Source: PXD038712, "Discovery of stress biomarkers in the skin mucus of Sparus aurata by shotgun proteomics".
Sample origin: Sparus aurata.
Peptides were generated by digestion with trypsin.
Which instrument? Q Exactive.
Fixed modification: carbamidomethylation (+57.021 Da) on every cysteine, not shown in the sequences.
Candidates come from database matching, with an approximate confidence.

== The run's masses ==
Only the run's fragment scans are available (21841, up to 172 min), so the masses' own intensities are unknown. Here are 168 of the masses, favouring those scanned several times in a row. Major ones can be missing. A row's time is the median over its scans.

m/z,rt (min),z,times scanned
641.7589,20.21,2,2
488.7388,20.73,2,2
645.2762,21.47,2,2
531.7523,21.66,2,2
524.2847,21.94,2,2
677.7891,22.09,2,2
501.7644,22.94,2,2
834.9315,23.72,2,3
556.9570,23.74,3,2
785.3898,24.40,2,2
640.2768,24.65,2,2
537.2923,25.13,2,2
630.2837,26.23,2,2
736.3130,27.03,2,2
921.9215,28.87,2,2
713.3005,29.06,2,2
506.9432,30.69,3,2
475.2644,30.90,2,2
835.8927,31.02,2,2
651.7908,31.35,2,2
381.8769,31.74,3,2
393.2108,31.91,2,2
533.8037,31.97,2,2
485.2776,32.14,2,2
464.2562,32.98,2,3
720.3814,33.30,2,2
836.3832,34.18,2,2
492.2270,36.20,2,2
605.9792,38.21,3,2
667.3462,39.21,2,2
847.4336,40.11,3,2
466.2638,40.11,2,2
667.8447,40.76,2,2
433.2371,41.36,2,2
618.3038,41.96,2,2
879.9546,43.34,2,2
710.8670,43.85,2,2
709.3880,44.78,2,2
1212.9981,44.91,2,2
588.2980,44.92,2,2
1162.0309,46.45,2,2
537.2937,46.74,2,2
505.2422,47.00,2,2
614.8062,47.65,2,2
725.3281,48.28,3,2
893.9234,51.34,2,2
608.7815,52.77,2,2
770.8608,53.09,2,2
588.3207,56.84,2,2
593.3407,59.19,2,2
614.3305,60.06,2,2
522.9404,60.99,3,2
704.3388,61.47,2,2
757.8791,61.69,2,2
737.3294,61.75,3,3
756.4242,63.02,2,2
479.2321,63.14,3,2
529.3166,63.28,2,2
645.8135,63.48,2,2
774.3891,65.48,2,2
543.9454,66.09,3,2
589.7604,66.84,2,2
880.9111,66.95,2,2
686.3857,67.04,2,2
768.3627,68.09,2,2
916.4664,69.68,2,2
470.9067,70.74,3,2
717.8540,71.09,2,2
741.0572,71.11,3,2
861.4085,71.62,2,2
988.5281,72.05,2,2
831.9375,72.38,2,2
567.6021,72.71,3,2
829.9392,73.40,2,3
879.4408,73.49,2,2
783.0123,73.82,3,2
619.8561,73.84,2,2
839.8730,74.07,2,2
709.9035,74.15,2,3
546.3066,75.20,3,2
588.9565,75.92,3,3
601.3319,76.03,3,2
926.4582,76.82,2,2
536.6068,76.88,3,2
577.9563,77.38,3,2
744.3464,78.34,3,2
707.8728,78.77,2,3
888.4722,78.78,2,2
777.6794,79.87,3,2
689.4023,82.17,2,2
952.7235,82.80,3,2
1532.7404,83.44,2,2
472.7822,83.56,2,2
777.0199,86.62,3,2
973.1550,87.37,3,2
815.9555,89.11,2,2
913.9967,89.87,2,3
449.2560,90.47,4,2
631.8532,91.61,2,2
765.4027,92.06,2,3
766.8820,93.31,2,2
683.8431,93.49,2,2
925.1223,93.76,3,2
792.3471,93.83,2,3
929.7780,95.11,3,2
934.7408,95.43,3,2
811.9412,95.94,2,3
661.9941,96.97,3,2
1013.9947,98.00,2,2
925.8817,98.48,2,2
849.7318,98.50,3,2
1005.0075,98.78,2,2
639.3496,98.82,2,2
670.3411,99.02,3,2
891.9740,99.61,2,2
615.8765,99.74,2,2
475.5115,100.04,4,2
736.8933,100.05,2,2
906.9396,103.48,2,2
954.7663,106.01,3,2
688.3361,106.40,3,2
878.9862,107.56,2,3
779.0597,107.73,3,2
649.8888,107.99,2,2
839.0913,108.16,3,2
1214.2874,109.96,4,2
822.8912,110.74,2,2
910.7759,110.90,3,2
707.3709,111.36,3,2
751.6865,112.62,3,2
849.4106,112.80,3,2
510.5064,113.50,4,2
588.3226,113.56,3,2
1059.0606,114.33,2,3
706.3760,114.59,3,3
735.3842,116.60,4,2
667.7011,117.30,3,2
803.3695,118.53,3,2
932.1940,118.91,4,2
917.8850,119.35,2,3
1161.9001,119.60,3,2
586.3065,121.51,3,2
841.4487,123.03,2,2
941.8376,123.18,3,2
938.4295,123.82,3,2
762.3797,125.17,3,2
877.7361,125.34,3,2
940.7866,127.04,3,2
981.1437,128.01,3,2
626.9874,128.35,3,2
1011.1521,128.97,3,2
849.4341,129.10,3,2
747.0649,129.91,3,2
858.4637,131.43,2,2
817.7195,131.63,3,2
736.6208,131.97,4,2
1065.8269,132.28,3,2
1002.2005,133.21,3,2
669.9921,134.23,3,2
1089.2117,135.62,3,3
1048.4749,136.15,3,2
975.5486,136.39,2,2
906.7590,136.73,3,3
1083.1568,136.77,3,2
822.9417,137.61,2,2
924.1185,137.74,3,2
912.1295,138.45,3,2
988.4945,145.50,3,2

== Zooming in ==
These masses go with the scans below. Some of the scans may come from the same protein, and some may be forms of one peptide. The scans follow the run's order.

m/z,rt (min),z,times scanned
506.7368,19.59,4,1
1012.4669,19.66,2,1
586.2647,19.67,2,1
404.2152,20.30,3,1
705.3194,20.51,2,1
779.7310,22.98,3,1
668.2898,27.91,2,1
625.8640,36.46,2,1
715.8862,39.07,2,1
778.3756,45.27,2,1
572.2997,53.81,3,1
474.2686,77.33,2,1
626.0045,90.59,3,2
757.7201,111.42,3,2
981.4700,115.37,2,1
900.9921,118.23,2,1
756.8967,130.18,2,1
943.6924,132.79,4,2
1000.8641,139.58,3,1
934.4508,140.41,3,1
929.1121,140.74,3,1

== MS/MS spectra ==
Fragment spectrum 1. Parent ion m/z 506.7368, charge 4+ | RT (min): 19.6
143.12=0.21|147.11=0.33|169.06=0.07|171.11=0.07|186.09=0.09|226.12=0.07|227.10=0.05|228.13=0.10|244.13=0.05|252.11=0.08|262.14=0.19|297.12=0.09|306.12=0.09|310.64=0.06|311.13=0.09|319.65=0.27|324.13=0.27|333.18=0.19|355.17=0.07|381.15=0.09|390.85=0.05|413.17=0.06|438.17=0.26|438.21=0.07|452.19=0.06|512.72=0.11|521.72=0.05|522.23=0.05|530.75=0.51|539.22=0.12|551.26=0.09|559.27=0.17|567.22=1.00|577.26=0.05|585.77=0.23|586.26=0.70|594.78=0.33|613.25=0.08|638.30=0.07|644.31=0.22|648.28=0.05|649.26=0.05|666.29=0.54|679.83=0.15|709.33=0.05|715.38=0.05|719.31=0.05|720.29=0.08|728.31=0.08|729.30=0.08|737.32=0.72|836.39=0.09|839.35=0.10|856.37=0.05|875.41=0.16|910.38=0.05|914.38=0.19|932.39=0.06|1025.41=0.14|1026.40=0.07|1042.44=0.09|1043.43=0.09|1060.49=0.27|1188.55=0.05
Suggested sequence: DAHNEVAVQGQCRPEADK 0.99
Source protein: Ubiquitin carboxyl-terminal hydrolase (UCHL1, A0A671YXK2)
Peaks accounted for:
143.12=0.21 [int VA-28]|147.11=0.33 [y1]|169.06=0.07 [b2-18]|171.11=0.07 [int VA]|186.09=0.09 [int QG]|226.12=0.07 [unassigned]|227.10=0.05 [int PE]|228.13=0.10 [int VQ]|244.13=0.05 [y2-18]|252.11=0.08 [int HN]|262.14=0.19 [y2]|297.12=0.09 [unassigned]|306.12=0.09 [b3-18]|310.64=0.06 [unassigned]|311.13=0.09 [unassigned]|319.65=0.27 [unassigned]|324.13=0.27 [b3]|333.18=0.19 [y3]|355.17=0.07 [unassigned]|381.15=0.09 [int HNE]|390.85=0.05 [unassigned]|413.17=0.06 [int PEAD]|438.17=0.26 [b4]|438.21=0.07 [y7^2]|452.19=0.06 [int AHNE]|512.72=0.11 [unassigned]|521.72=0.05 [unassigned]|522.23=0.05 [y9-17^2]|530.75=0.51 [y9^2]|539.22=0.12 [a5]|551.26=0.09 [unassigned]|559.27=0.17 [y5]|567.22=1.00 [b5]|577.26=0.05 [unassigned]|585.77=0.23 [y10-18^2]|586.26=0.70 [y10-17^2]|594.78=0.33 [y10^2]|613.25=0.08 [unassigned]|638.30=0.07 [unassigned]|644.31=0.22 [y11^2]|648.28=0.05 [b6-18]|649.26=0.05 [b6-17]|666.29=0.54 [b6]|679.83=0.15 [y12^2]|709.33=0.05 [a7]|715.38=0.05 [y6]|719.31=0.05 [b7-18]|720.29=0.08 [b7-17]|728.31=0.08 [unassigned]|729.30=0.08 [unassigned]|737.32=0.72 [b7]|836.39=0.09 [b8]|839.35=0.10 [unassigned]|856.37=0.05 [unassigned]|875.41=0.16 [y7]|910.38=0.05 [unassigned]|914.38=0.19 [unassigned]|932.39=0.06 [unassigned]|1025.41=0.14 [unassigned]|1026.40=0.07 [unassigned]|1042.44=0.09 [unassigned]|1043.43=0.09 [unassigned]|1060.49=0.27 [y9]|1188.55=0.05 [y10]

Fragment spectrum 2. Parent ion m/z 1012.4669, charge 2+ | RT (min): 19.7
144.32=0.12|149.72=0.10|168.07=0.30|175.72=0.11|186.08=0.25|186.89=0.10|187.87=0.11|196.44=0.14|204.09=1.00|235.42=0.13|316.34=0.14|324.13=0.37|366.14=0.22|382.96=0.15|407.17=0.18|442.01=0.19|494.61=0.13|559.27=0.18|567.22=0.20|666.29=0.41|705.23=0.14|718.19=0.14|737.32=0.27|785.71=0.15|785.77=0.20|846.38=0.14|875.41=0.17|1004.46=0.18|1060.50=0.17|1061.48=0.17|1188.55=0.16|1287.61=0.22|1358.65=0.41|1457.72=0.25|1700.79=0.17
Same neutral mass as scan 1, at another charge and at about the same time. Recurring here: scan 1's b3, b5, b6, b7, y5, y7, y9 and y10.
Suggested sequence: DAHNEVAVQGQCRPEADK 0.99
Source protein: Ubiquitin carboxyl-terminal hydrolase (UCHL1, A0A671YXK2)
Peaks accounted for:
144.32=0.12 [unassigned]|149.72=0.10 [unassigned]|168.07=0.30 [unassigned]|175.72=0.11 [unassigned]|186.08=0.25 [unassigned]|186.89=0.10 [unassigned]|187.87=0.11 [unassigned]|196.44=0.14 [unassigned]|204.09=1.00 [unassigned]|235.42=0.13 [unassigned]|316.34=0.14 [unassigned]|324.13=0.37 [b3]|366.14=0.22 [unassigned]|382.96=0.15 [unassigned]|407.17=0.18 [unassigned]|442.01=0.19 [unassigned]|494.61=0.13 [unassigned]|559.27=0.18 [y5]|567.22=0.20 [b5]|666.29=0.41 [b6]|705.23=0.14 [unassigned]|718.19=0.14 [unassigned]|737.32=0.27 [b7]|785.71=0.15 [unassigned]|785.77=0.20 [unassigned]|846.38=0.14 [b15^2]|875.41=0.17 [y7]|1004.46=0.18 [unassigned]|1060.50=0.17 [y9]|1061.48=0.17 [unassigned]|1188.55=0.16 [y10]|1287.61=0.22 [y11]|1358.65=0.41 [y12]|1457.72=0.25 [y13]|1700.79=0.17 [y15]

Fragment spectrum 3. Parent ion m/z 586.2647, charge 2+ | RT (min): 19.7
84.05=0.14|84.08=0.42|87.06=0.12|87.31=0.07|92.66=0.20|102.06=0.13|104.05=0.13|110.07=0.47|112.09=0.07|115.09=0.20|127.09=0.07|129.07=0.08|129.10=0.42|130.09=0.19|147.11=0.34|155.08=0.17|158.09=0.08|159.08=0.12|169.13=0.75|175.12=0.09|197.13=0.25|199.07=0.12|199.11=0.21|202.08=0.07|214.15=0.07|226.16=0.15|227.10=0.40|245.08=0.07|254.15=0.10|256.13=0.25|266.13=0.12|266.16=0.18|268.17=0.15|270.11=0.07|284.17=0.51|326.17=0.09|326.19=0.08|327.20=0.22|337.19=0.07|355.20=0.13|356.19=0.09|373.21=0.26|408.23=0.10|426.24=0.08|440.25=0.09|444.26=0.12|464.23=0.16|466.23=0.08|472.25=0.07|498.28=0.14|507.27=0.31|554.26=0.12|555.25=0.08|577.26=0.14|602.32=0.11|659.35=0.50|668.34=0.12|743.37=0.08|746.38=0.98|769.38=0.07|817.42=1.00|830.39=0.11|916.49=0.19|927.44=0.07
Suggested sequence: EDSATHGTPEK 0.75
Source protein: Death associated protein 1b (DAPL1, A0A671YTY3), if the peptide is right
Peaks accounted for:
84.05=0.14 [imm(E-18)]|84.08=0.42 [imm(K-17)]|87.06=0.12 [unassigned]|87.31=0.07 [unassigned]|92.66=0.20 [unassigned]|102.06=0.13 [a1]|104.05=0.13 [unassigned]|110.07=0.47 [imm(H)]|112.09=0.07 [unassigned]|115.09=0.20 [unassigned]|127.09=0.07 [unassigned]|129.07=0.08 [unassigned]|129.10=0.42 [y1-18]|130.09=0.19 [y1-17]|147.11=0.34 [y1]|155.08=0.17 [unassigned]|158.09=0.08 [unassigned]|159.08=0.12 [unassigned]|169.13=0.75 [unassigned]|175.12=0.09 [unassigned]|197.13=0.25 [unassigned]|199.07=0.12 [unassigned]|199.11=0.21 [unassigned]|202.08=0.07 [unassigned]|214.15=0.07 [unassigned]|226.16=0.15 [unassigned]|227.10=0.40 [unassigned]|245.08=0.07 [b2]|254.15=0.10 [unassigned]|256.13=0.25 [unassigned]|266.13=0.12 [unassigned]|266.16=0.18 [unassigned]|268.17=0.15 [unassigned]|270.11=0.07 [unassigned]|284.17=0.51 [unassigned]|326.17=0.09 [unassigned]|326.19=0.08 [unassigned]|327.20=0.22 [unassigned]|337.19=0.07 [unassigned]|355.20=0.13 [y3-18]|356.19=0.09 [unassigned]|373.21=0.26 [y3]|408.23=0.10 [unassigned]|426.24=0.08 [unassigned]|440.25=0.09 [unassigned]|444.26=0.12 [unassigned]|464.23=0.16 [y9^2]|466.23=0.08 [unassigned]|472.25=0.07 [unassigned]|498.28=0.14 [unassigned]|507.27=0.31 [unassigned]|554.26=0.12 [unassigned]|555.25=0.08 [unassigned]|577.26=0.14 [parent-18^2]|602.32=0.11 [unassigned]|659.35=0.50 [unassigned]|668.34=0.12 [y6]|743.37=0.08 [unassigned]|746.38=0.98 [unassigned]|769.38=0.07 [y7]|817.42=1.00 [unassigned]|830.39=0.11 [unassigned]|916.49=0.19 [unassigned]|927.44=0.07 [unassigned]

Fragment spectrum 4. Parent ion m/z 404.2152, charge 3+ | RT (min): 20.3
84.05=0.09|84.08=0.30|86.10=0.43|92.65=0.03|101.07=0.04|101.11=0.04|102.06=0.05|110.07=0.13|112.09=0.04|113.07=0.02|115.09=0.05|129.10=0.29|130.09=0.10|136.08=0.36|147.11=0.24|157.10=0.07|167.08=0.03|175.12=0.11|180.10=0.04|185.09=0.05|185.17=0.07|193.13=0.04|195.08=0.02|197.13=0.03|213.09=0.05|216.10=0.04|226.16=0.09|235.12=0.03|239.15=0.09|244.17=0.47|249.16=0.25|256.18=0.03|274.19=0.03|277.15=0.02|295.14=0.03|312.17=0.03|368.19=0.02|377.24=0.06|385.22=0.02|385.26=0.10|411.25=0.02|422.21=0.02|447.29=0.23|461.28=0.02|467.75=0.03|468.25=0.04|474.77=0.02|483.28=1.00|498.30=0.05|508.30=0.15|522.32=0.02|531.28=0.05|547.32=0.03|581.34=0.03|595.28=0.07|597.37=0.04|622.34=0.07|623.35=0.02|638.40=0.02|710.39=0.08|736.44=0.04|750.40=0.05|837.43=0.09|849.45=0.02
Suggested sequence: YIPSQNPHVR 0.99
Source protein: Ecm29 proteasome adaptor and scaffold (ECPAS, A0A671YGC5)
Peaks accounted for:
84.05=0.09 [imm(Q-17)]|84.08=0.30 [unassigned]|86.10=0.43 [imm(L/I)]|92.65=0.03 [unassigned]|101.07=0.04 [imm(Q)]|101.11=0.04 [unassigned]|102.06=0.05 [unassigned]|110.07=0.13 [imm(H)]|112.09=0.04 [imm(R-17)]|113.07=0.02 [unassigned]|115.09=0.05 [unassigned]|129.10=0.29 [unassigned]|130.09=0.10 [unassigned]|136.08=0.36 [imm(Y)]|147.11=0.24 [unassigned]|157.10=0.07 [unassigned]|167.08=0.03 [unassigned]|175.12=0.11 [y1]|180.10=0.04 [unassigned]|185.09=0.05 [unassigned]|185.17=0.07 [unassigned]|193.13=0.04 [unassigned]|195.08=0.02 [unassigned]|197.13=0.03 [unassigned]|213.09=0.05 [unassigned]|216.10=0.04 [unassigned]|226.16=0.09 [unassigned]|235.12=0.03 [unassigned]|239.15=0.09 [unassigned]|244.17=0.47 [unassigned]|249.16=0.25 [a2]|256.18=0.03 [y2-18]|274.19=0.03 [y2]|277.15=0.02 [b2]|295.14=0.03 [unassigned]|312.17=0.03 [y8^3]|368.19=0.02 [unassigned]|377.24=0.06 [unassigned]|385.22=0.02 [unassigned]|385.26=0.10 [unassigned]|411.25=0.02 [y3]|422.21=0.02 [unassigned]|447.29=0.23 [unassigned]|461.28=0.02 [unassigned]|467.75=0.03 [y8^2]|468.25=0.04 [unassigned]|474.77=0.02 [unassigned]|483.28=1.00 [unassigned]|498.30=0.05 [unassigned]|508.30=0.15 [y4]|522.32=0.02 [unassigned]|531.28=0.05 [unassigned]|547.32=0.03 [unassigned]|581.34=0.03 [unassigned]|595.28=0.07 [unassigned]|597.37=0.04 [unassigned]|622.34=0.07 [y5]|623.35=0.02 [unassigned]|638.40=0.02 [unassigned]|710.39=0.08 [unassigned]|736.44=0.04 [unassigned]|750.40=0.05 [y6]|837.43=0.09 [y7]|849.45=0.02 [unassigned]

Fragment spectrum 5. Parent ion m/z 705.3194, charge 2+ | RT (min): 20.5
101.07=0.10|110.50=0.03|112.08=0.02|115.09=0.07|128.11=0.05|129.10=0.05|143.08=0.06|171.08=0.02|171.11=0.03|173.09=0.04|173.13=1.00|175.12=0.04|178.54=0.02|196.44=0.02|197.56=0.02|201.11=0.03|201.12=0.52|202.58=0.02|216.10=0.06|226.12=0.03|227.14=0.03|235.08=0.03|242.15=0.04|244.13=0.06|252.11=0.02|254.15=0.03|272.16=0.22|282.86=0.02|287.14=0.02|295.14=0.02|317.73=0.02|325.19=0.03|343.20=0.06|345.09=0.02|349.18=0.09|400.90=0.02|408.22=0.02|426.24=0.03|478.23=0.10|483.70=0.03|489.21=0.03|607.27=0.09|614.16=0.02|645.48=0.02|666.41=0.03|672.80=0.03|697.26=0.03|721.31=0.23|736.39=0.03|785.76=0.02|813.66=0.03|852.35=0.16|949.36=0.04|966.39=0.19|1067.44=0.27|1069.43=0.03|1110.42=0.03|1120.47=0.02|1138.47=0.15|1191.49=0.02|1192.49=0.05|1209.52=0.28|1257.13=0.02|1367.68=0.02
Suggested sequence: TVAATNMNEESSR 0.99
Source protein: Kinesin family member 13B (KIF13B, A0A671XLT9)
Peaks accounted for:
101.07=0.10 [unassigned]|110.50=0.03 [unassigned]|112.08=0.02 [unassigned]|115.09=0.07 [int AA-28]|128.11=0.05 [unassigned]|129.10=0.05 [unassigned]|143.08=0.06 [int AA]|171.08=0.02 [unassigned]|171.11=0.03 [int VA]|173.09=0.04 [int AT]|173.13=1.00 [a2]|175.12=0.04 [y1]|178.54=0.02 [unassigned]|196.44=0.02 [unassigned]|197.56=0.02 [unassigned]|201.11=0.03 [unassigned]|201.12=0.52 [b2]|202.58=0.02 [unassigned]|216.10=0.06 [int TN]|226.12=0.03 [int AAT-18]|227.14=0.03 [unassigned]|235.08=0.03 [unassigned]|242.15=0.04 [int VAA]|244.13=0.06 [int AAT]|252.11=0.02 [unassigned]|254.15=0.03 [b3-18]|272.16=0.22 [b3]|282.86=0.02 [unassigned]|287.14=0.02 [int ATN]|295.14=0.02 [unassigned]|317.73=0.02 [unassigned]|325.19=0.03 [b4-18]|343.20=0.06 [b4]|345.09=0.02 [unassigned]|349.18=0.09 [y3]|400.90=0.02 [unassigned]|408.22=0.02 [unassigned]|426.24=0.03 [b5-18]|478.23=0.10 [y4]|483.70=0.03 [y8^2]|489.21=0.03 [unassigned]|607.27=0.09 [y5]|614.16=0.02 [unassigned]|645.48=0.02 [unassigned]|666.41=0.03 [unassigned]|672.80=0.03 [unassigned]|697.26=0.03 [unassigned]|721.31=0.23 [y6]|736.39=0.03 [unassigned]|785.76=0.02 [unassigned]|813.66=0.03 [unassigned]|852.35=0.16 [y7]|949.36=0.04 [y8-17]|966.39=0.19 [y8]|1067.44=0.27 [y9]|1069.43=0.03 [unassigned]|1110.42=0.03 [unassigned]|1120.47=0.02 [y10-18]|1138.47=0.15 [y10]|1191.49=0.02 [unassigned]|1192.49=0.05 [y11-17]|1209.52=0.28 [y11]|1257.13=0.02 [unassigned]|1367.68=0.02 [unassigned]

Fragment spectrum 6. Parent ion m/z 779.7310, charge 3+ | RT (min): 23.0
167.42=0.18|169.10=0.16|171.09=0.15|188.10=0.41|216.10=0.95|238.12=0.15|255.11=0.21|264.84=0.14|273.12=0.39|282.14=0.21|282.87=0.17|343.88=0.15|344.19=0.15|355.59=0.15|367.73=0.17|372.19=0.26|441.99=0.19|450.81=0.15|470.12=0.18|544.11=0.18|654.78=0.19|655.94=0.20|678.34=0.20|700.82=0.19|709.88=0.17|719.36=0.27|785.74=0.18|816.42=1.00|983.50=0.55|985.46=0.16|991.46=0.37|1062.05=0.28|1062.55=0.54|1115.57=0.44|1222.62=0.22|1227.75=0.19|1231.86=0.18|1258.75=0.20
Suggested sequence: NTGVSPARPSPGTPTTPSGQSAAAK 0.90
Source protein: Regulation of nuclear pre-mRNA domain-containing protein 2 (RPRD2, A0A671WSD9)
Peaks accounted for:
167.42=0.18 [unassigned]|169.10=0.16 [int PA]|171.09=0.15 [unassigned]|188.10=0.41 [a2]|216.10=0.95 [b2]|238.12=0.15 [unassigned]|255.11=0.21 [b3-18]|264.84=0.14 [unassigned]|273.12=0.39 [b3]|282.14=0.21 [int PSP]|282.87=0.17 [unassigned]|343.88=0.15 [unassigned]|344.19=0.15 [a4]|355.59=0.15 [unassigned]|367.73=0.17 [unassigned]|372.19=0.26 [b4]|441.99=0.19 [unassigned]|450.81=0.15 [unassigned]|470.12=0.18 [unassigned]|544.11=0.18 [unassigned]|654.78=0.19 [unassigned]|655.94=0.20 [unassigned]|678.34=0.20 [unassigned]|700.82=0.19 [unassigned]|709.88=0.17 [unassigned]|719.36=0.27 [y8]|785.74=0.18 [unassigned]|816.42=1.00 [y9]|983.50=0.55 [y21^2]|985.46=0.16 [unassigned]|991.46=0.37 [unassigned]|1062.05=0.28 [unassigned]|1062.55=0.54 [unassigned]|1115.57=0.44 [y12]|1222.62=0.22 [b13]|1227.75=0.19 [unassigned]|1231.86=0.18 [unassigned]|1258.75=0.20 [unassigned]

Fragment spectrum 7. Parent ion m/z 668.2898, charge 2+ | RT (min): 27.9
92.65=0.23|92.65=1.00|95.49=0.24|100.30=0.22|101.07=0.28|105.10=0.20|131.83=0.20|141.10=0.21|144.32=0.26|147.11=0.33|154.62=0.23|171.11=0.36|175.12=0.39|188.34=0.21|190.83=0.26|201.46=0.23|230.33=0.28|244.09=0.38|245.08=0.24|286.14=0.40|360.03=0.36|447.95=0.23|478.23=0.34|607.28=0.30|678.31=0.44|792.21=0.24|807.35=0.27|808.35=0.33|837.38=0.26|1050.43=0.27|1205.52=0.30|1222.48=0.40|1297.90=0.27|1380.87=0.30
Suggested sequence: LGDENEAEMAEK 0.99
Source protein: Methylosome subunit pICln (CLNS1A, A0A671UA57)
Peaks accounted for:
92.65=0.23 [unassigned]|92.65=1.00 [unassigned]|95.49=0.24 [unassigned]|100.30=0.22 [unassigned]|101.07=0.28 [unassigned]|105.10=0.20 [unassigned]|131.83=0.20 [unassigned]|141.10=0.21 [unassigned]|144.32=0.26 [unassigned]|147.11=0.33 [y1]|154.62=0.23 [unassigned]|171.11=0.36 [b2]|175.12=0.39 [unassigned]|188.34=0.21 [unassigned]|190.83=0.26 [unassigned]|201.46=0.23 [unassigned]|230.33=0.28 [unassigned]|244.09=0.38 [unassigned]|245.08=0.24 [unassigned]|286.14=0.40 [b3]|360.03=0.36 [unassigned]|447.95=0.23 [unassigned]|478.23=0.34 [y4]|607.28=0.30 [y5]|678.31=0.44 [y6]|792.21=0.24 [unassigned]|807.35=0.27 [y7]|808.35=0.33 [unassigned]|837.38=0.26 [unassigned]|1050.43=0.27 [y9]|1205.52=0.30 [unassigned]|1222.48=0.40 [y11]|1297.90=0.27 [unassigned]|1380.87=0.30 [unassigned]

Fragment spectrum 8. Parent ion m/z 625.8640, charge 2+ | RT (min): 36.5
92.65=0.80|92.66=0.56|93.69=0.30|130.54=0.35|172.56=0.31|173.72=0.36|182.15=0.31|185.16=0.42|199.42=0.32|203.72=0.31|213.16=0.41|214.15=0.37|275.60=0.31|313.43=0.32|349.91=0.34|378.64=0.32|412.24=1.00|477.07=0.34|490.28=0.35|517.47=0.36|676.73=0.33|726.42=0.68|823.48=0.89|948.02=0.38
Suggested sequence: VLTNPPQGAVVR 0.90
Source protein: Tumor protein 63 (p63) (TP63, A0A671UWB9)
Peaks accounted for:
92.65=0.80 [unassigned]|92.66=0.56 [unassigned]|93.69=0.30 [unassigned]|130.54=0.35 [unassigned]|172.56=0.31 [unassigned]|173.72=0.36 [unassigned]|182.15=0.31 [unassigned]|185.16=0.42 [a2]|199.42=0.32 [unassigned]|203.72=0.31 [unassigned]|213.16=0.41 [b2]|214.15=0.37 [unassigned]|275.60=0.31 [unassigned]|313.43=0.32 [unassigned]|349.91=0.34 [unassigned]|378.64=0.32 [unassigned]|412.24=1.00 [y8^2]|477.07=0.34 [unassigned]|490.28=0.35 [unassigned]|517.47=0.36 [unassigned]|676.73=0.33 [unassigned]|726.42=0.68 [y7]|823.48=0.89 [y8]|948.02=0.38 [unassigned]

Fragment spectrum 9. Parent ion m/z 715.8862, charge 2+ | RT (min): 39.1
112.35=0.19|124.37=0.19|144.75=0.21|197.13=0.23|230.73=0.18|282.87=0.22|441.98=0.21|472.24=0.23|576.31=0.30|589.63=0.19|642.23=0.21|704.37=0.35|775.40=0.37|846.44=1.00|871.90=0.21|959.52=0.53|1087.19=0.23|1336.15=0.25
Suggested sequence: ITEQLAAQNSSLR 0.90
Source protein: B-TFIID TATA-box binding protein associated factor 1 (BTAF1, A0A671V446)
Peaks accounted for:
112.35=0.19 [unassigned]|124.37=0.19 [unassigned]|144.75=0.21 [unassigned]|197.13=0.23 [b2-18]|230.73=0.18 [unassigned]|282.87=0.22 [unassigned]|441.98=0.21 [unassigned]|472.24=0.23 [b4]|576.31=0.30 [y5]|589.63=0.19 [unassigned]|642.23=0.21 [unassigned]|704.37=0.35 [y6]|775.40=0.37 [y7]|846.44=1.00 [y8]|871.90=0.21 [unassigned]|959.52=0.53 [y9]|1087.19=0.23 [unassigned]|1336.15=0.25 [unassigned]

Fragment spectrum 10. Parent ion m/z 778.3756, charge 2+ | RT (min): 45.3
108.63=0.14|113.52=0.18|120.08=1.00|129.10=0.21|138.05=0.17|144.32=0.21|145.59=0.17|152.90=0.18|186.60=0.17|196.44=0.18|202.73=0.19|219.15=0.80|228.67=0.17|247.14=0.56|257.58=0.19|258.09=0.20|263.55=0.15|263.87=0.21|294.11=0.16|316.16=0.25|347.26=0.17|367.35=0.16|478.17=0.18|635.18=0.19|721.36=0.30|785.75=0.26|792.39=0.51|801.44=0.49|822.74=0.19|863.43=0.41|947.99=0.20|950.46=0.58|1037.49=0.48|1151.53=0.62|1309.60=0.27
Suggested sequence: VFSANSSAACTELAK 0.99
Source protein: Phosphoribosyl pyrophosphate synthetase associated protein 1 (PRPSAP1, A0A671YLQ3)
Peaks accounted for:
108.63=0.14 [unassigned]|113.52=0.18 [unassigned]|120.08=1.00 [imm(F)]|129.10=0.21 [y1-18]|138.05=0.17 [unassigned]|144.32=0.21 [unassigned]|145.59=0.17 [unassigned]|152.90=0.18 [unassigned]|186.60=0.17 [unassigned]|196.44=0.18 [unassigned]|202.73=0.19 [unassigned]|219.15=0.80 [a2]|228.67=0.17 [unassigned]|247.14=0.56 [b2]|257.58=0.19 [unassigned]|258.09=0.20 [unassigned]|263.55=0.15 [unassigned]|263.87=0.21 [unassigned]|294.11=0.16 [unassigned]|316.16=0.25 [b3-18]|347.26=0.17 [unassigned]|367.35=0.16 [unassigned]|478.17=0.18 [unassigned]|635.18=0.19 [unassigned]|721.36=0.30 [y6]|785.75=0.26 [unassigned]|792.39=0.51 [y7]|801.44=0.49 [unassigned]|822.74=0.19 [unassigned]|863.43=0.41 [y8]|947.99=0.20 [unassigned]|950.46=0.58 [y9]|1037.49=0.48 [y10]|1151.53=0.62 [y11]|1309.60=0.27 [y13]

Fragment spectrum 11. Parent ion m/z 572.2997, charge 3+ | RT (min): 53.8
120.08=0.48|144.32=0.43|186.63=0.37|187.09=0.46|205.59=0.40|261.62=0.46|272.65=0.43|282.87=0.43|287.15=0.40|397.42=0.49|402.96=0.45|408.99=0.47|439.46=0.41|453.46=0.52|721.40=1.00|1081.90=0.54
Suggested sequence: WSLSVRPTEVQEQR 0.60
Source protein: ARF guanine nucleotide exchange factor 1 (ARFGEF1, A0A671YMC1), if the peptide is right
Peaks accounted for:
120.08=0.48 [unassigned]|144.32=0.43 [unassigned]|186.63=0.37 [unassigned]|187.09=0.46 [unassigned]|205.59=0.40 [unassigned]|261.62=0.46 [unassigned]|272.65=0.43 [unassigned]|282.87=0.43 [unassigned]|287.15=0.40 [unassigned]|397.42=0.49 [unassigned]|402.96=0.45 [unassigned]|408.99=0.47 [unassigned]|439.46=0.41 [unassigned]|453.46=0.52 [unassigned]|721.40=1.00 [y12^2]|1081.90=0.54 [unassigned]

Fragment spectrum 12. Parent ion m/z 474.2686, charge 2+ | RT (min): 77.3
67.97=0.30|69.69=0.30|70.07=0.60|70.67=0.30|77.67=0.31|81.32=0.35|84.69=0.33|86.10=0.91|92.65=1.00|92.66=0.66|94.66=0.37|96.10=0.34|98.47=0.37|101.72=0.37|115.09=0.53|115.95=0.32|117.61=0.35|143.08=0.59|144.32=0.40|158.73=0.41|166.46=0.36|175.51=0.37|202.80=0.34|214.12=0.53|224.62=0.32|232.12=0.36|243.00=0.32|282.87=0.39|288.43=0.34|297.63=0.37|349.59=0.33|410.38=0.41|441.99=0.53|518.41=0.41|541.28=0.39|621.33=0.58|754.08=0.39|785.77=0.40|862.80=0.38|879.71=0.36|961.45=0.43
Suggested sequence: AAALEFLGR 0.90
Source protein: Stress-induced-phosphoprotein 1 (STIP1, A0A671U2K8)
Peaks accounted for:
67.97=0.30 [unassigned]|69.69=0.30 [unassigned]|70.07=0.60 [unassigned]|70.67=0.30 [unassigned]|77.67=0.31 [unassigned]|81.32=0.35 [unassigned]|84.69=0.33 [unassigned]|86.10=0.91 [imm(L/I)]|92.65=1.00 [unassigned]|92.66=0.66 [unassigned]|94.66=0.37 [unassigned]|96.10=0.34 [unassigned]|98.47=0.37 [unassigned]|101.72=0.37 [unassigned]|115.09=0.53 [a2]|115.95=0.32 [unassigned]|117.61=0.35 [unassigned]|143.08=0.59 [b2]|144.32=0.40 [unassigned]|158.73=0.41 [unassigned]|166.46=0.36 [unassigned]|175.51=0.37 [unassigned]|202.80=0.34 [unassigned]|214.12=0.53 [b3]|224.62=0.32 [unassigned]|232.12=0.36 [unassigned]|243.00=0.32 [unassigned]|282.87=0.39 [unassigned]|288.43=0.34 [unassigned]|297.63=0.37 [unassigned]|349.59=0.33 [unassigned]|410.38=0.41 [unassigned]|441.99=0.53 [unassigned]|518.41=0.41 [unassigned]|541.28=0.39 [unassigned]|621.33=0.58 [y5]|754.08=0.39 [unassigned]|785.77=0.40 [unassigned]|862.80=0.38 [unassigned]|879.71=0.36 [unassigned]|961.45=0.43 [unassigned]

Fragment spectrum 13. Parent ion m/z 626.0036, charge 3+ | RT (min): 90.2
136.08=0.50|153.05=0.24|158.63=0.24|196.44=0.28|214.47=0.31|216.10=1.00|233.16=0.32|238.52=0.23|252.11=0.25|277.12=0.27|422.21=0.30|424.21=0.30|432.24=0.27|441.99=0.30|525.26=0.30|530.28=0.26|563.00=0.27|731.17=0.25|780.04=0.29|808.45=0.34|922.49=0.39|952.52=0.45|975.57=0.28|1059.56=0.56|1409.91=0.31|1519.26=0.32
Suggested sequence: TNEFIVIHNGIITNYK 0.90
Source protein: glutamine--fructose-6-phosphate transaminase (isomerizing) (GFPT1, A0A671UJ77)
Peaks accounted for:
136.08=0.50 [imm(Y)]|153.05=0.24 [unassigned]|158.63=0.24 [unassigned]|196.44=0.28 [unassigned]|214.47=0.31 [unassigned]|216.10=1.00 [b2]|233.16=0.32 [unassigned]|238.52=0.23 [unassigned]|252.11=0.25 [int HN]|277.12=0.27 [int EF]|422.21=0.30 [int IHNG]|424.21=0.30 [unassigned]|432.24=0.27 [unassigned]|441.99=0.30 [unassigned]|525.26=0.30 [y4]|530.28=0.26 [y9^2]|563.00=0.27 [unassigned]|731.17=0.25 [unassigned]|780.04=0.29 [unassigned]|808.45=0.34 [y7]|922.49=0.39 [y8]|952.52=0.45 [unassigned]|975.57=0.28 [unassigned]|1059.56=0.56 [y9]|1409.91=0.31 [unassigned]|1519.26=0.32 [unassigned]

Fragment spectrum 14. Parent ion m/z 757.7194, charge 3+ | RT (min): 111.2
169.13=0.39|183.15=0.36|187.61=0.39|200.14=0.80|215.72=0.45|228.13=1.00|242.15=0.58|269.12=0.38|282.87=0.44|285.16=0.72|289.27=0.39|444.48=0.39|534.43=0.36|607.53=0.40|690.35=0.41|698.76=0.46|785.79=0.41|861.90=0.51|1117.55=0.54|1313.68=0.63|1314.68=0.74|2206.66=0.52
Suggested sequence: NLGVVMENTPVTFEDVTIHR 0.60
Source protein: Fatty acid synthase (FASN, A0A671VHI1), if the peptide is right
Peaks accounted for:
169.13=0.39 [unassigned]|183.15=0.36 [unassigned]|187.61=0.39 [unassigned]|200.14=0.80 [a2]|215.72=0.45 [unassigned]|228.13=1.00 [b2]|242.15=0.58 [unassigned]|269.12=0.38 [unassigned]|282.87=0.44 [unassigned]|285.16=0.72 [b3]|289.27=0.39 [unassigned]|444.48=0.39 [unassigned]|534.43=0.36 [unassigned]|607.53=0.40 [unassigned]|690.35=0.41 [unassigned]|698.76=0.46 [unassigned]|785.79=0.41 [unassigned]|861.90=0.51 [unassigned]|1117.55=0.54 [y9]|1313.68=0.63 [y11]|1314.68=0.74 [y11 M+1]|2206.66=0.52 [unassigned]

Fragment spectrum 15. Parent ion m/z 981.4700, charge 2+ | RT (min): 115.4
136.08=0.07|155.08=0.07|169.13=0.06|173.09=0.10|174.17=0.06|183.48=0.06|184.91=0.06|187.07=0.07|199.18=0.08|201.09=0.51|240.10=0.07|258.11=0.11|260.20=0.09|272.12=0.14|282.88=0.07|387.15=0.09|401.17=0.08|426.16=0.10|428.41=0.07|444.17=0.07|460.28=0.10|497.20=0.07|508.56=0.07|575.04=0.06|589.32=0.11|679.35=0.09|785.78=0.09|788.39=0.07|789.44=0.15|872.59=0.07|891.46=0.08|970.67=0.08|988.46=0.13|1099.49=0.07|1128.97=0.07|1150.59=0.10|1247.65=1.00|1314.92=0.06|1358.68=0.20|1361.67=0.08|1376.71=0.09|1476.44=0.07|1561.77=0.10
Suggested sequence: AEAEGEQPVFDSLEAELK 0.99
Source protein: Plectin b (LOC115567390, A0A671WSJ2)
Peaks accounted for:
136.08=0.07 [unassigned]|155.08=0.07 [unassigned]|169.13=0.06 [unassigned]|173.09=0.10 [a2]|174.17=0.06 [unassigned]|183.48=0.06 [unassigned]|184.91=0.06 [unassigned]|187.07=0.07 [int EG]|199.18=0.08 [unassigned]|201.09=0.51 [b2]|240.10=0.07 [int EQ-18]|258.11=0.11 [int EQ]|260.20=0.09 [y2]|272.12=0.14 [b3]|282.88=0.07 [unassigned]|387.15=0.09 [int EAEG]|401.17=0.08 [b4]|426.16=0.10 [unassigned]|428.41=0.07 [unassigned]|444.17=0.07 [int EGEQ]|460.28=0.10 [y4]|497.20=0.07 [unassigned]|508.56=0.07 [unassigned]|575.04=0.06 [unassigned]|589.32=0.11 [y5]|679.35=0.09 [y12-18^2]|785.78=0.09 [unassigned]|788.39=0.07 [unassigned]|789.44=0.15 [y7]|872.59=0.07 [unassigned]|891.46=0.08 [unassigned]|970.67=0.08 [unassigned]|988.46=0.13 [unassigned]|1099.49=0.07 [unassigned]|1128.97=0.07 [unassigned]|1150.59=0.10 [y10]|1247.65=1.00 [y11]|1314.92=0.06 [unassigned]|1358.68=0.20 [y12-17]|1361.67=0.08 [unassigned]|1376.71=0.09 [unassigned]|1476.44=0.07 [unassigned]|1561.77=0.10 [y14]

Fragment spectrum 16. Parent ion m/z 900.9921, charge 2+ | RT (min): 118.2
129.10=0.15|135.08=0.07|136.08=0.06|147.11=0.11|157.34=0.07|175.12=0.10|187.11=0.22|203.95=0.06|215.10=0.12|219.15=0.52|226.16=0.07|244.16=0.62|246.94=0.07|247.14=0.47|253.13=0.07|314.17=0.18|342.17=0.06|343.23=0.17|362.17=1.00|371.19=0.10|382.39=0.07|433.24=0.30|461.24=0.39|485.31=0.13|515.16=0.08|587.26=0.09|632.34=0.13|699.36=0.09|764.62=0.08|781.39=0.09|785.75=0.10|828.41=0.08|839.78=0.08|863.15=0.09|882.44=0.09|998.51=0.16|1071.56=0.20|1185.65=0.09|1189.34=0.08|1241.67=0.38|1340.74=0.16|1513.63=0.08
Suggested sequence: FVDVVGLESEQLAAVPK 0.99
Source protein: Ubiquitin carboxyl-terminal hydrolase (UCHL1, A0A671YXK2)
Peaks accounted for:
129.10=0.15 [y1-18]|135.08=0.07 [unassigned]|136.08=0.06 [unassigned]|147.11=0.11 [y1]|157.34=0.07 [unassigned]|175.12=0.10 [unassigned]|187.11=0.22 [int VD-28]|203.95=0.06 [unassigned]|215.10=0.12 [int VD]|219.15=0.52 [a2]|226.16=0.07 [y2-18]|244.16=0.62 [y2]|246.94=0.07 [unassigned]|247.14=0.47 [b2]|253.13=0.07 [unassigned]|314.17=0.18 [int VDV]|342.17=0.06 [unassigned]|343.23=0.17 [y3]|362.17=1.00 [b3]|371.19=0.10 [int EQL]|382.39=0.07 [unassigned]|433.24=0.30 [a4]|461.24=0.39 [b4]|485.31=0.13 [y5]|515.16=0.08 [unassigned]|587.26=0.09 [unassigned]|632.34=0.13 [unassigned]|699.36=0.09 [unassigned]|764.62=0.08 [unassigned]|781.39=0.09 [unassigned]|785.75=0.10 [unassigned]|828.41=0.08 [unassigned]|839.78=0.08 [unassigned]|863.15=0.09 [unassigned]|882.44=0.09 [unassigned]|998.51=0.16 [unassigned]|1071.56=0.20 [y10]|1185.65=0.09 [unassigned]|1189.34=0.08 [unassigned]|1241.67=0.38 [y12]|1340.74=0.16 [y13]|1513.63=0.08 [unassigned]

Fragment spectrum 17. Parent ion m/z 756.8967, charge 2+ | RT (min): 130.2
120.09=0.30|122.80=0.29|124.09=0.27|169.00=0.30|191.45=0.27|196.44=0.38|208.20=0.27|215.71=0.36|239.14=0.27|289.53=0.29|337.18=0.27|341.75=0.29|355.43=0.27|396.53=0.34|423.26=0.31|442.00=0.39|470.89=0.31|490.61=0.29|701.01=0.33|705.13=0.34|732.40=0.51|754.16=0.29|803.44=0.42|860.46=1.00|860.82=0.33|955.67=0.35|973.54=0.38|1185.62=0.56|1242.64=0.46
Suggested sequence: AAQGPDLGAIMAELR 0.90
Source protein: Keratin, type 1, gene c5 (krt1-c5, A0A671YCE0) (or a close relative)
Peaks accounted for:
120.09=0.30 [unassigned]|122.80=0.29 [unassigned]|124.09=0.27 [unassigned]|169.00=0.30 [unassigned]|191.45=0.27 [unassigned]|196.44=0.38 [unassigned]|208.20=0.27 [unassigned]|215.71=0.36 [unassigned]|239.14=0.27 [unassigned]|289.53=0.29 [unassigned]|337.18=0.27 [unassigned]|341.75=0.29 [unassigned]|355.43=0.27 [unassigned]|396.53=0.34 [unassigned]|423.26=0.31 [unassigned]|442.00=0.39 [unassigned]|470.89=0.31 [unassigned]|490.61=0.29 [unassigned]|701.01=0.33 [unassigned]|705.13=0.34 [unassigned]|732.40=0.51 [y6]|754.16=0.29 [unassigned]|803.44=0.42 [y7]|860.46=1.00 [y8]|860.82=0.33 [unassigned]|955.67=0.35 [unassigned]|973.54=0.38 [y9]|1185.62=0.56 [y11]|1242.64=0.46 [y12]

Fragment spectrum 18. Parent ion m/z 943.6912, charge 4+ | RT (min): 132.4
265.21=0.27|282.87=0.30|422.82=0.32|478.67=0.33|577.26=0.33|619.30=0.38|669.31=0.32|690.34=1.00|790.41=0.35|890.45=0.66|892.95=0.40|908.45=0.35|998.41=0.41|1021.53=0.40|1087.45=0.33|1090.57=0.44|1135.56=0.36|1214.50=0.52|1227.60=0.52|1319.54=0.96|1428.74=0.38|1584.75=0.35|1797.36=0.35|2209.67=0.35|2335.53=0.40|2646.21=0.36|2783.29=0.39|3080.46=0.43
Suggested sequence: DCGGWVHSVSFSPSGDQLAWVAHNSSITVADATQGK 0.60
Source protein: Actin-related protein 2/3 complex subunit (zgc:86896, A0A671UDP1), if the peptide is right
Peaks accounted for:
265.21=0.27 [unassigned]|282.87=0.30 [unassigned]|422.82=0.32 [unassigned]|478.67=0.33 [unassigned]|577.26=0.33 [unassigned]|619.30=0.38 [y6]|669.31=0.32 [unassigned]|690.34=1.00 [y7]|790.41=0.35 [unassigned]|890.45=0.66 [y9]|892.95=0.40 [y17^2]|908.45=0.35 [unassigned]|998.41=0.41 [b9]|1021.53=0.40 [unassigned]|1087.45=0.33 [unassigned]|1090.57=0.44 [y11]|1135.56=0.36 [unassigned]|1214.50=0.52 [b11-18]|1227.60=0.52 [unassigned]|1319.54=0.96 [b12]|1428.74=0.38 [unassigned]|1584.75=0.35 [unassigned]|1797.36=0.35 [unassigned]|2209.67=0.35 [unassigned]|2335.53=0.40 [unassigned]|2646.21=0.36 [unassigned]|2783.29=0.39 [unassigned]|3080.46=0.43 [y30-17]

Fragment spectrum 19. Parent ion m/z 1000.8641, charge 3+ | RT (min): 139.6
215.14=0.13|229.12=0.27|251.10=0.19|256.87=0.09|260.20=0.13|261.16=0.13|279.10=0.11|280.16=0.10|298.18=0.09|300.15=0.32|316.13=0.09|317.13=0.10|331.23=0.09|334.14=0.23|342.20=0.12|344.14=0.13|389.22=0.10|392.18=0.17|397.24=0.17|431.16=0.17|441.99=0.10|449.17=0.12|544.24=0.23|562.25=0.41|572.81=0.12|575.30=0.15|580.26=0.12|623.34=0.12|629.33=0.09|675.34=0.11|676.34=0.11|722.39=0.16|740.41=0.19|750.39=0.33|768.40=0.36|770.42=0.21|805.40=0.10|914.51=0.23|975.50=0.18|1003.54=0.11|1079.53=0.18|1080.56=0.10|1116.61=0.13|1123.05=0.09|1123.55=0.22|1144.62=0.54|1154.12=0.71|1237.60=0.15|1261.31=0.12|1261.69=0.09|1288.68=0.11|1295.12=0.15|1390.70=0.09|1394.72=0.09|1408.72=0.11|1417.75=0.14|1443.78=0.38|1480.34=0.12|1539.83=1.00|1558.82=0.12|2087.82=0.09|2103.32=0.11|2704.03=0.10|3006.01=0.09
Suggested sequence: not identified

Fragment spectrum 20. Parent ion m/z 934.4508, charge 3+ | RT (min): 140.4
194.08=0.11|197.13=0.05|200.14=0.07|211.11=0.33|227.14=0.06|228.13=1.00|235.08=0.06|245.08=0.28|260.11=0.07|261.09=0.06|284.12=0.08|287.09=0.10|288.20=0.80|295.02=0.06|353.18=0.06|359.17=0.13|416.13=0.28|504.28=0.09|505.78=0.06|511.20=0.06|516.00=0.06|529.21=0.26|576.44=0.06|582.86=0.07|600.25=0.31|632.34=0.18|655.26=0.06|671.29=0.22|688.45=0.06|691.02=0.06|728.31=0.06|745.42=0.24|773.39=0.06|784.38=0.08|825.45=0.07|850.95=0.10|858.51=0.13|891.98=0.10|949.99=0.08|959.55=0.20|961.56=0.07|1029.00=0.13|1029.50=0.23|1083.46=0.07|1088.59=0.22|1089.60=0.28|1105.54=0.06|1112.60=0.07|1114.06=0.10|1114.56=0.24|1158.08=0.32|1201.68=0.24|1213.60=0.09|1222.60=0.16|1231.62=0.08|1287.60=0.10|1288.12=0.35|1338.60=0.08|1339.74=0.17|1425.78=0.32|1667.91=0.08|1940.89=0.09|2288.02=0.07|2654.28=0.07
Suggested sequence: VQMESGLCDDQLSHLETLLQTDIR 0.99
Source protein: Plectin b (LOC115567390, A0A671WSJ2)
Peaks accounted for:
194.08=0.11 [unassigned]|197.13=0.05 [unassigned]|200.14=0.07 [a2]|211.11=0.33 [b2-17]|227.14=0.06 [unassigned]|228.13=1.00 [b2]|235.08=0.06 [unassigned]|245.08=0.28 [unassigned]|260.11=0.07 [int QM]|261.09=0.06 [int ME]|284.12=0.08 [unassigned]|287.09=0.10 [unassigned]|288.20=0.80 [y2]|295.02=0.06 [unassigned]|353.18=0.06 [unassigned]|359.17=0.13 [b3]|416.13=0.28 [unassigned]|504.28=0.09 [y4]|505.78=0.06 [unassigned]|511.20=0.06 [unassigned]|516.00=0.06 [unassigned]|529.21=0.26 [unassigned]|576.44=0.06 [unassigned]|582.86=0.07 [unassigned]|600.25=0.31 [unassigned]|632.34=0.18 [y5]|655.26=0.06 [unassigned]|671.29=0.22 [unassigned]|688.45=0.06 [unassigned]|691.02=0.06 [unassigned]|728.31=0.06 [unassigned]|745.42=0.24 [y6]|773.39=0.06 [unassigned]|784.38=0.08 [unassigned]|825.45=0.07 [y14-17^2]|850.95=0.10 [unassigned]|858.51=0.13 [y7]|891.98=0.10 [unassigned]|949.99=0.08 [unassigned]|959.55=0.20 [y8]|961.56=0.07 [unassigned]|1029.00=0.13 [y17^2]|1029.50=0.23 [y17^2 M+1]|1083.46=0.07 [unassigned]|1088.59=0.22 [y9]|1089.60=0.28 [y9 M+1]|1105.54=0.06 [y19-17^2]|1112.60=0.07 [unassigned]|1114.06=0.10 [y19^2]|1114.56=0.24 [y19^2 M+1]|1158.08=0.32 [unassigned]|1201.68=0.24 [y10]|1213.60=0.09 [unassigned]|1222.60=0.16 [unassigned]|1231.62=0.08 [unassigned]|1287.60=0.10 [y22^2]|1288.12=0.35 [unassigned]|1338.60=0.08 [unassigned]|1339.74=0.17 [unassigned]|1425.78=0.32 [y12]|1667.91=0.08 [unassigned]|1940.89=0.09 [unassigned]|2288.02=0.07 [unassigned]|2654.28=0.07 [unassigned]

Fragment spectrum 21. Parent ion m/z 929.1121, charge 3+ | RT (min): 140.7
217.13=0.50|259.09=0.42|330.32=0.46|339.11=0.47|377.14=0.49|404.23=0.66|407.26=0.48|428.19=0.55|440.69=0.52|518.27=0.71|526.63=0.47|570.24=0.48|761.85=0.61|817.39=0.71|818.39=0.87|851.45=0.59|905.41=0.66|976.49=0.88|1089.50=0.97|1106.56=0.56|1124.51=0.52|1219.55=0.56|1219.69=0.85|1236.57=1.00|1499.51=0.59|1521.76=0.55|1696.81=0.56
Suggested sequence: no peptide assigned

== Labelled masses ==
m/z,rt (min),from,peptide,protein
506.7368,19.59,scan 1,DAHNEVAVQGQCRPEADK,UCHL1
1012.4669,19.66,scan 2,DAHNEVAVQGQCRPEADK,UCHL1
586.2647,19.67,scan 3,EDSATHGTPEK (uncertain),"DAPL1, if the peptide is right"
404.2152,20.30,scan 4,YIPSQNPHVR,ECPAS
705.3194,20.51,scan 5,TVAATNMNEESSR,KIF13B
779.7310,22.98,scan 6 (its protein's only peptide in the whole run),NTGVSPARPSPGTPTTPSGQSAAAK,RPRD2 (rests on one peptide)
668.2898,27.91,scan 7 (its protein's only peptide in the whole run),LGDENEAEMAEK,CLNS1A (rests on one peptide)
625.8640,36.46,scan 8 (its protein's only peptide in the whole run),VLTNPPQGAVVR,TP63 (rests on one peptide)
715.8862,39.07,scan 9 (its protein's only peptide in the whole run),ITEQLAAQNSSLR,BTAF1 (rests on one peptide)
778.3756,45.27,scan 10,VFSANSSAACTELAK,PRPSAP1
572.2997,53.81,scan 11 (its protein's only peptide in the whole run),WSLSVRPTEVQEQR (uncertain),"ARFGEF1, if the peptide is right (rests on one peptide)"
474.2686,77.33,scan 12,AAALEFLGR,STIP1
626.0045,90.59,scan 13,TNEFIVIHNGIITNYK,GFPT1
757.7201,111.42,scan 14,NLGVVMENTPVTFEDVTIHR (uncertain),"FASN, if the peptide is right"
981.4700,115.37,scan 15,AEAEGEQPVFDSLEAELK,Plectin b (A0A671WSJ2)
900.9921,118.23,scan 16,FVDVVGLESEQLAAVPK,UCHL1
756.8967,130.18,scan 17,AAQGPDLGAIMAELR,krt1-c5 (or a close relative)
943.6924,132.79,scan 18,DCGGWVHSVSFSPSGDQLAWVAHNSSITVADATQGK (uncertain),"Actin-related protein 2/3 complex subunit (A0A671UDP1), if the peptide is right"
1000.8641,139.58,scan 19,unknown,-
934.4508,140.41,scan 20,VQMESGLCDDQLSHLETLLQTDIR,Plectin b (A0A671WSJ2)
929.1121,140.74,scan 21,unknown,-

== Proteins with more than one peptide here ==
- Scans 1, 2 and 16: 2 peptides of Ubiquitin carboxyl-terminal hydrolase (UCHL1, A0A671YXK2). These scans cover residues 28-44 and 138-155 of its 220 residues.
- Scans 15 and 20: 2 peptides of Plectin b (LOC115567390, A0A671WSJ2). These scans cover residues 453-476 and 1191-1208 of its 4581 residues.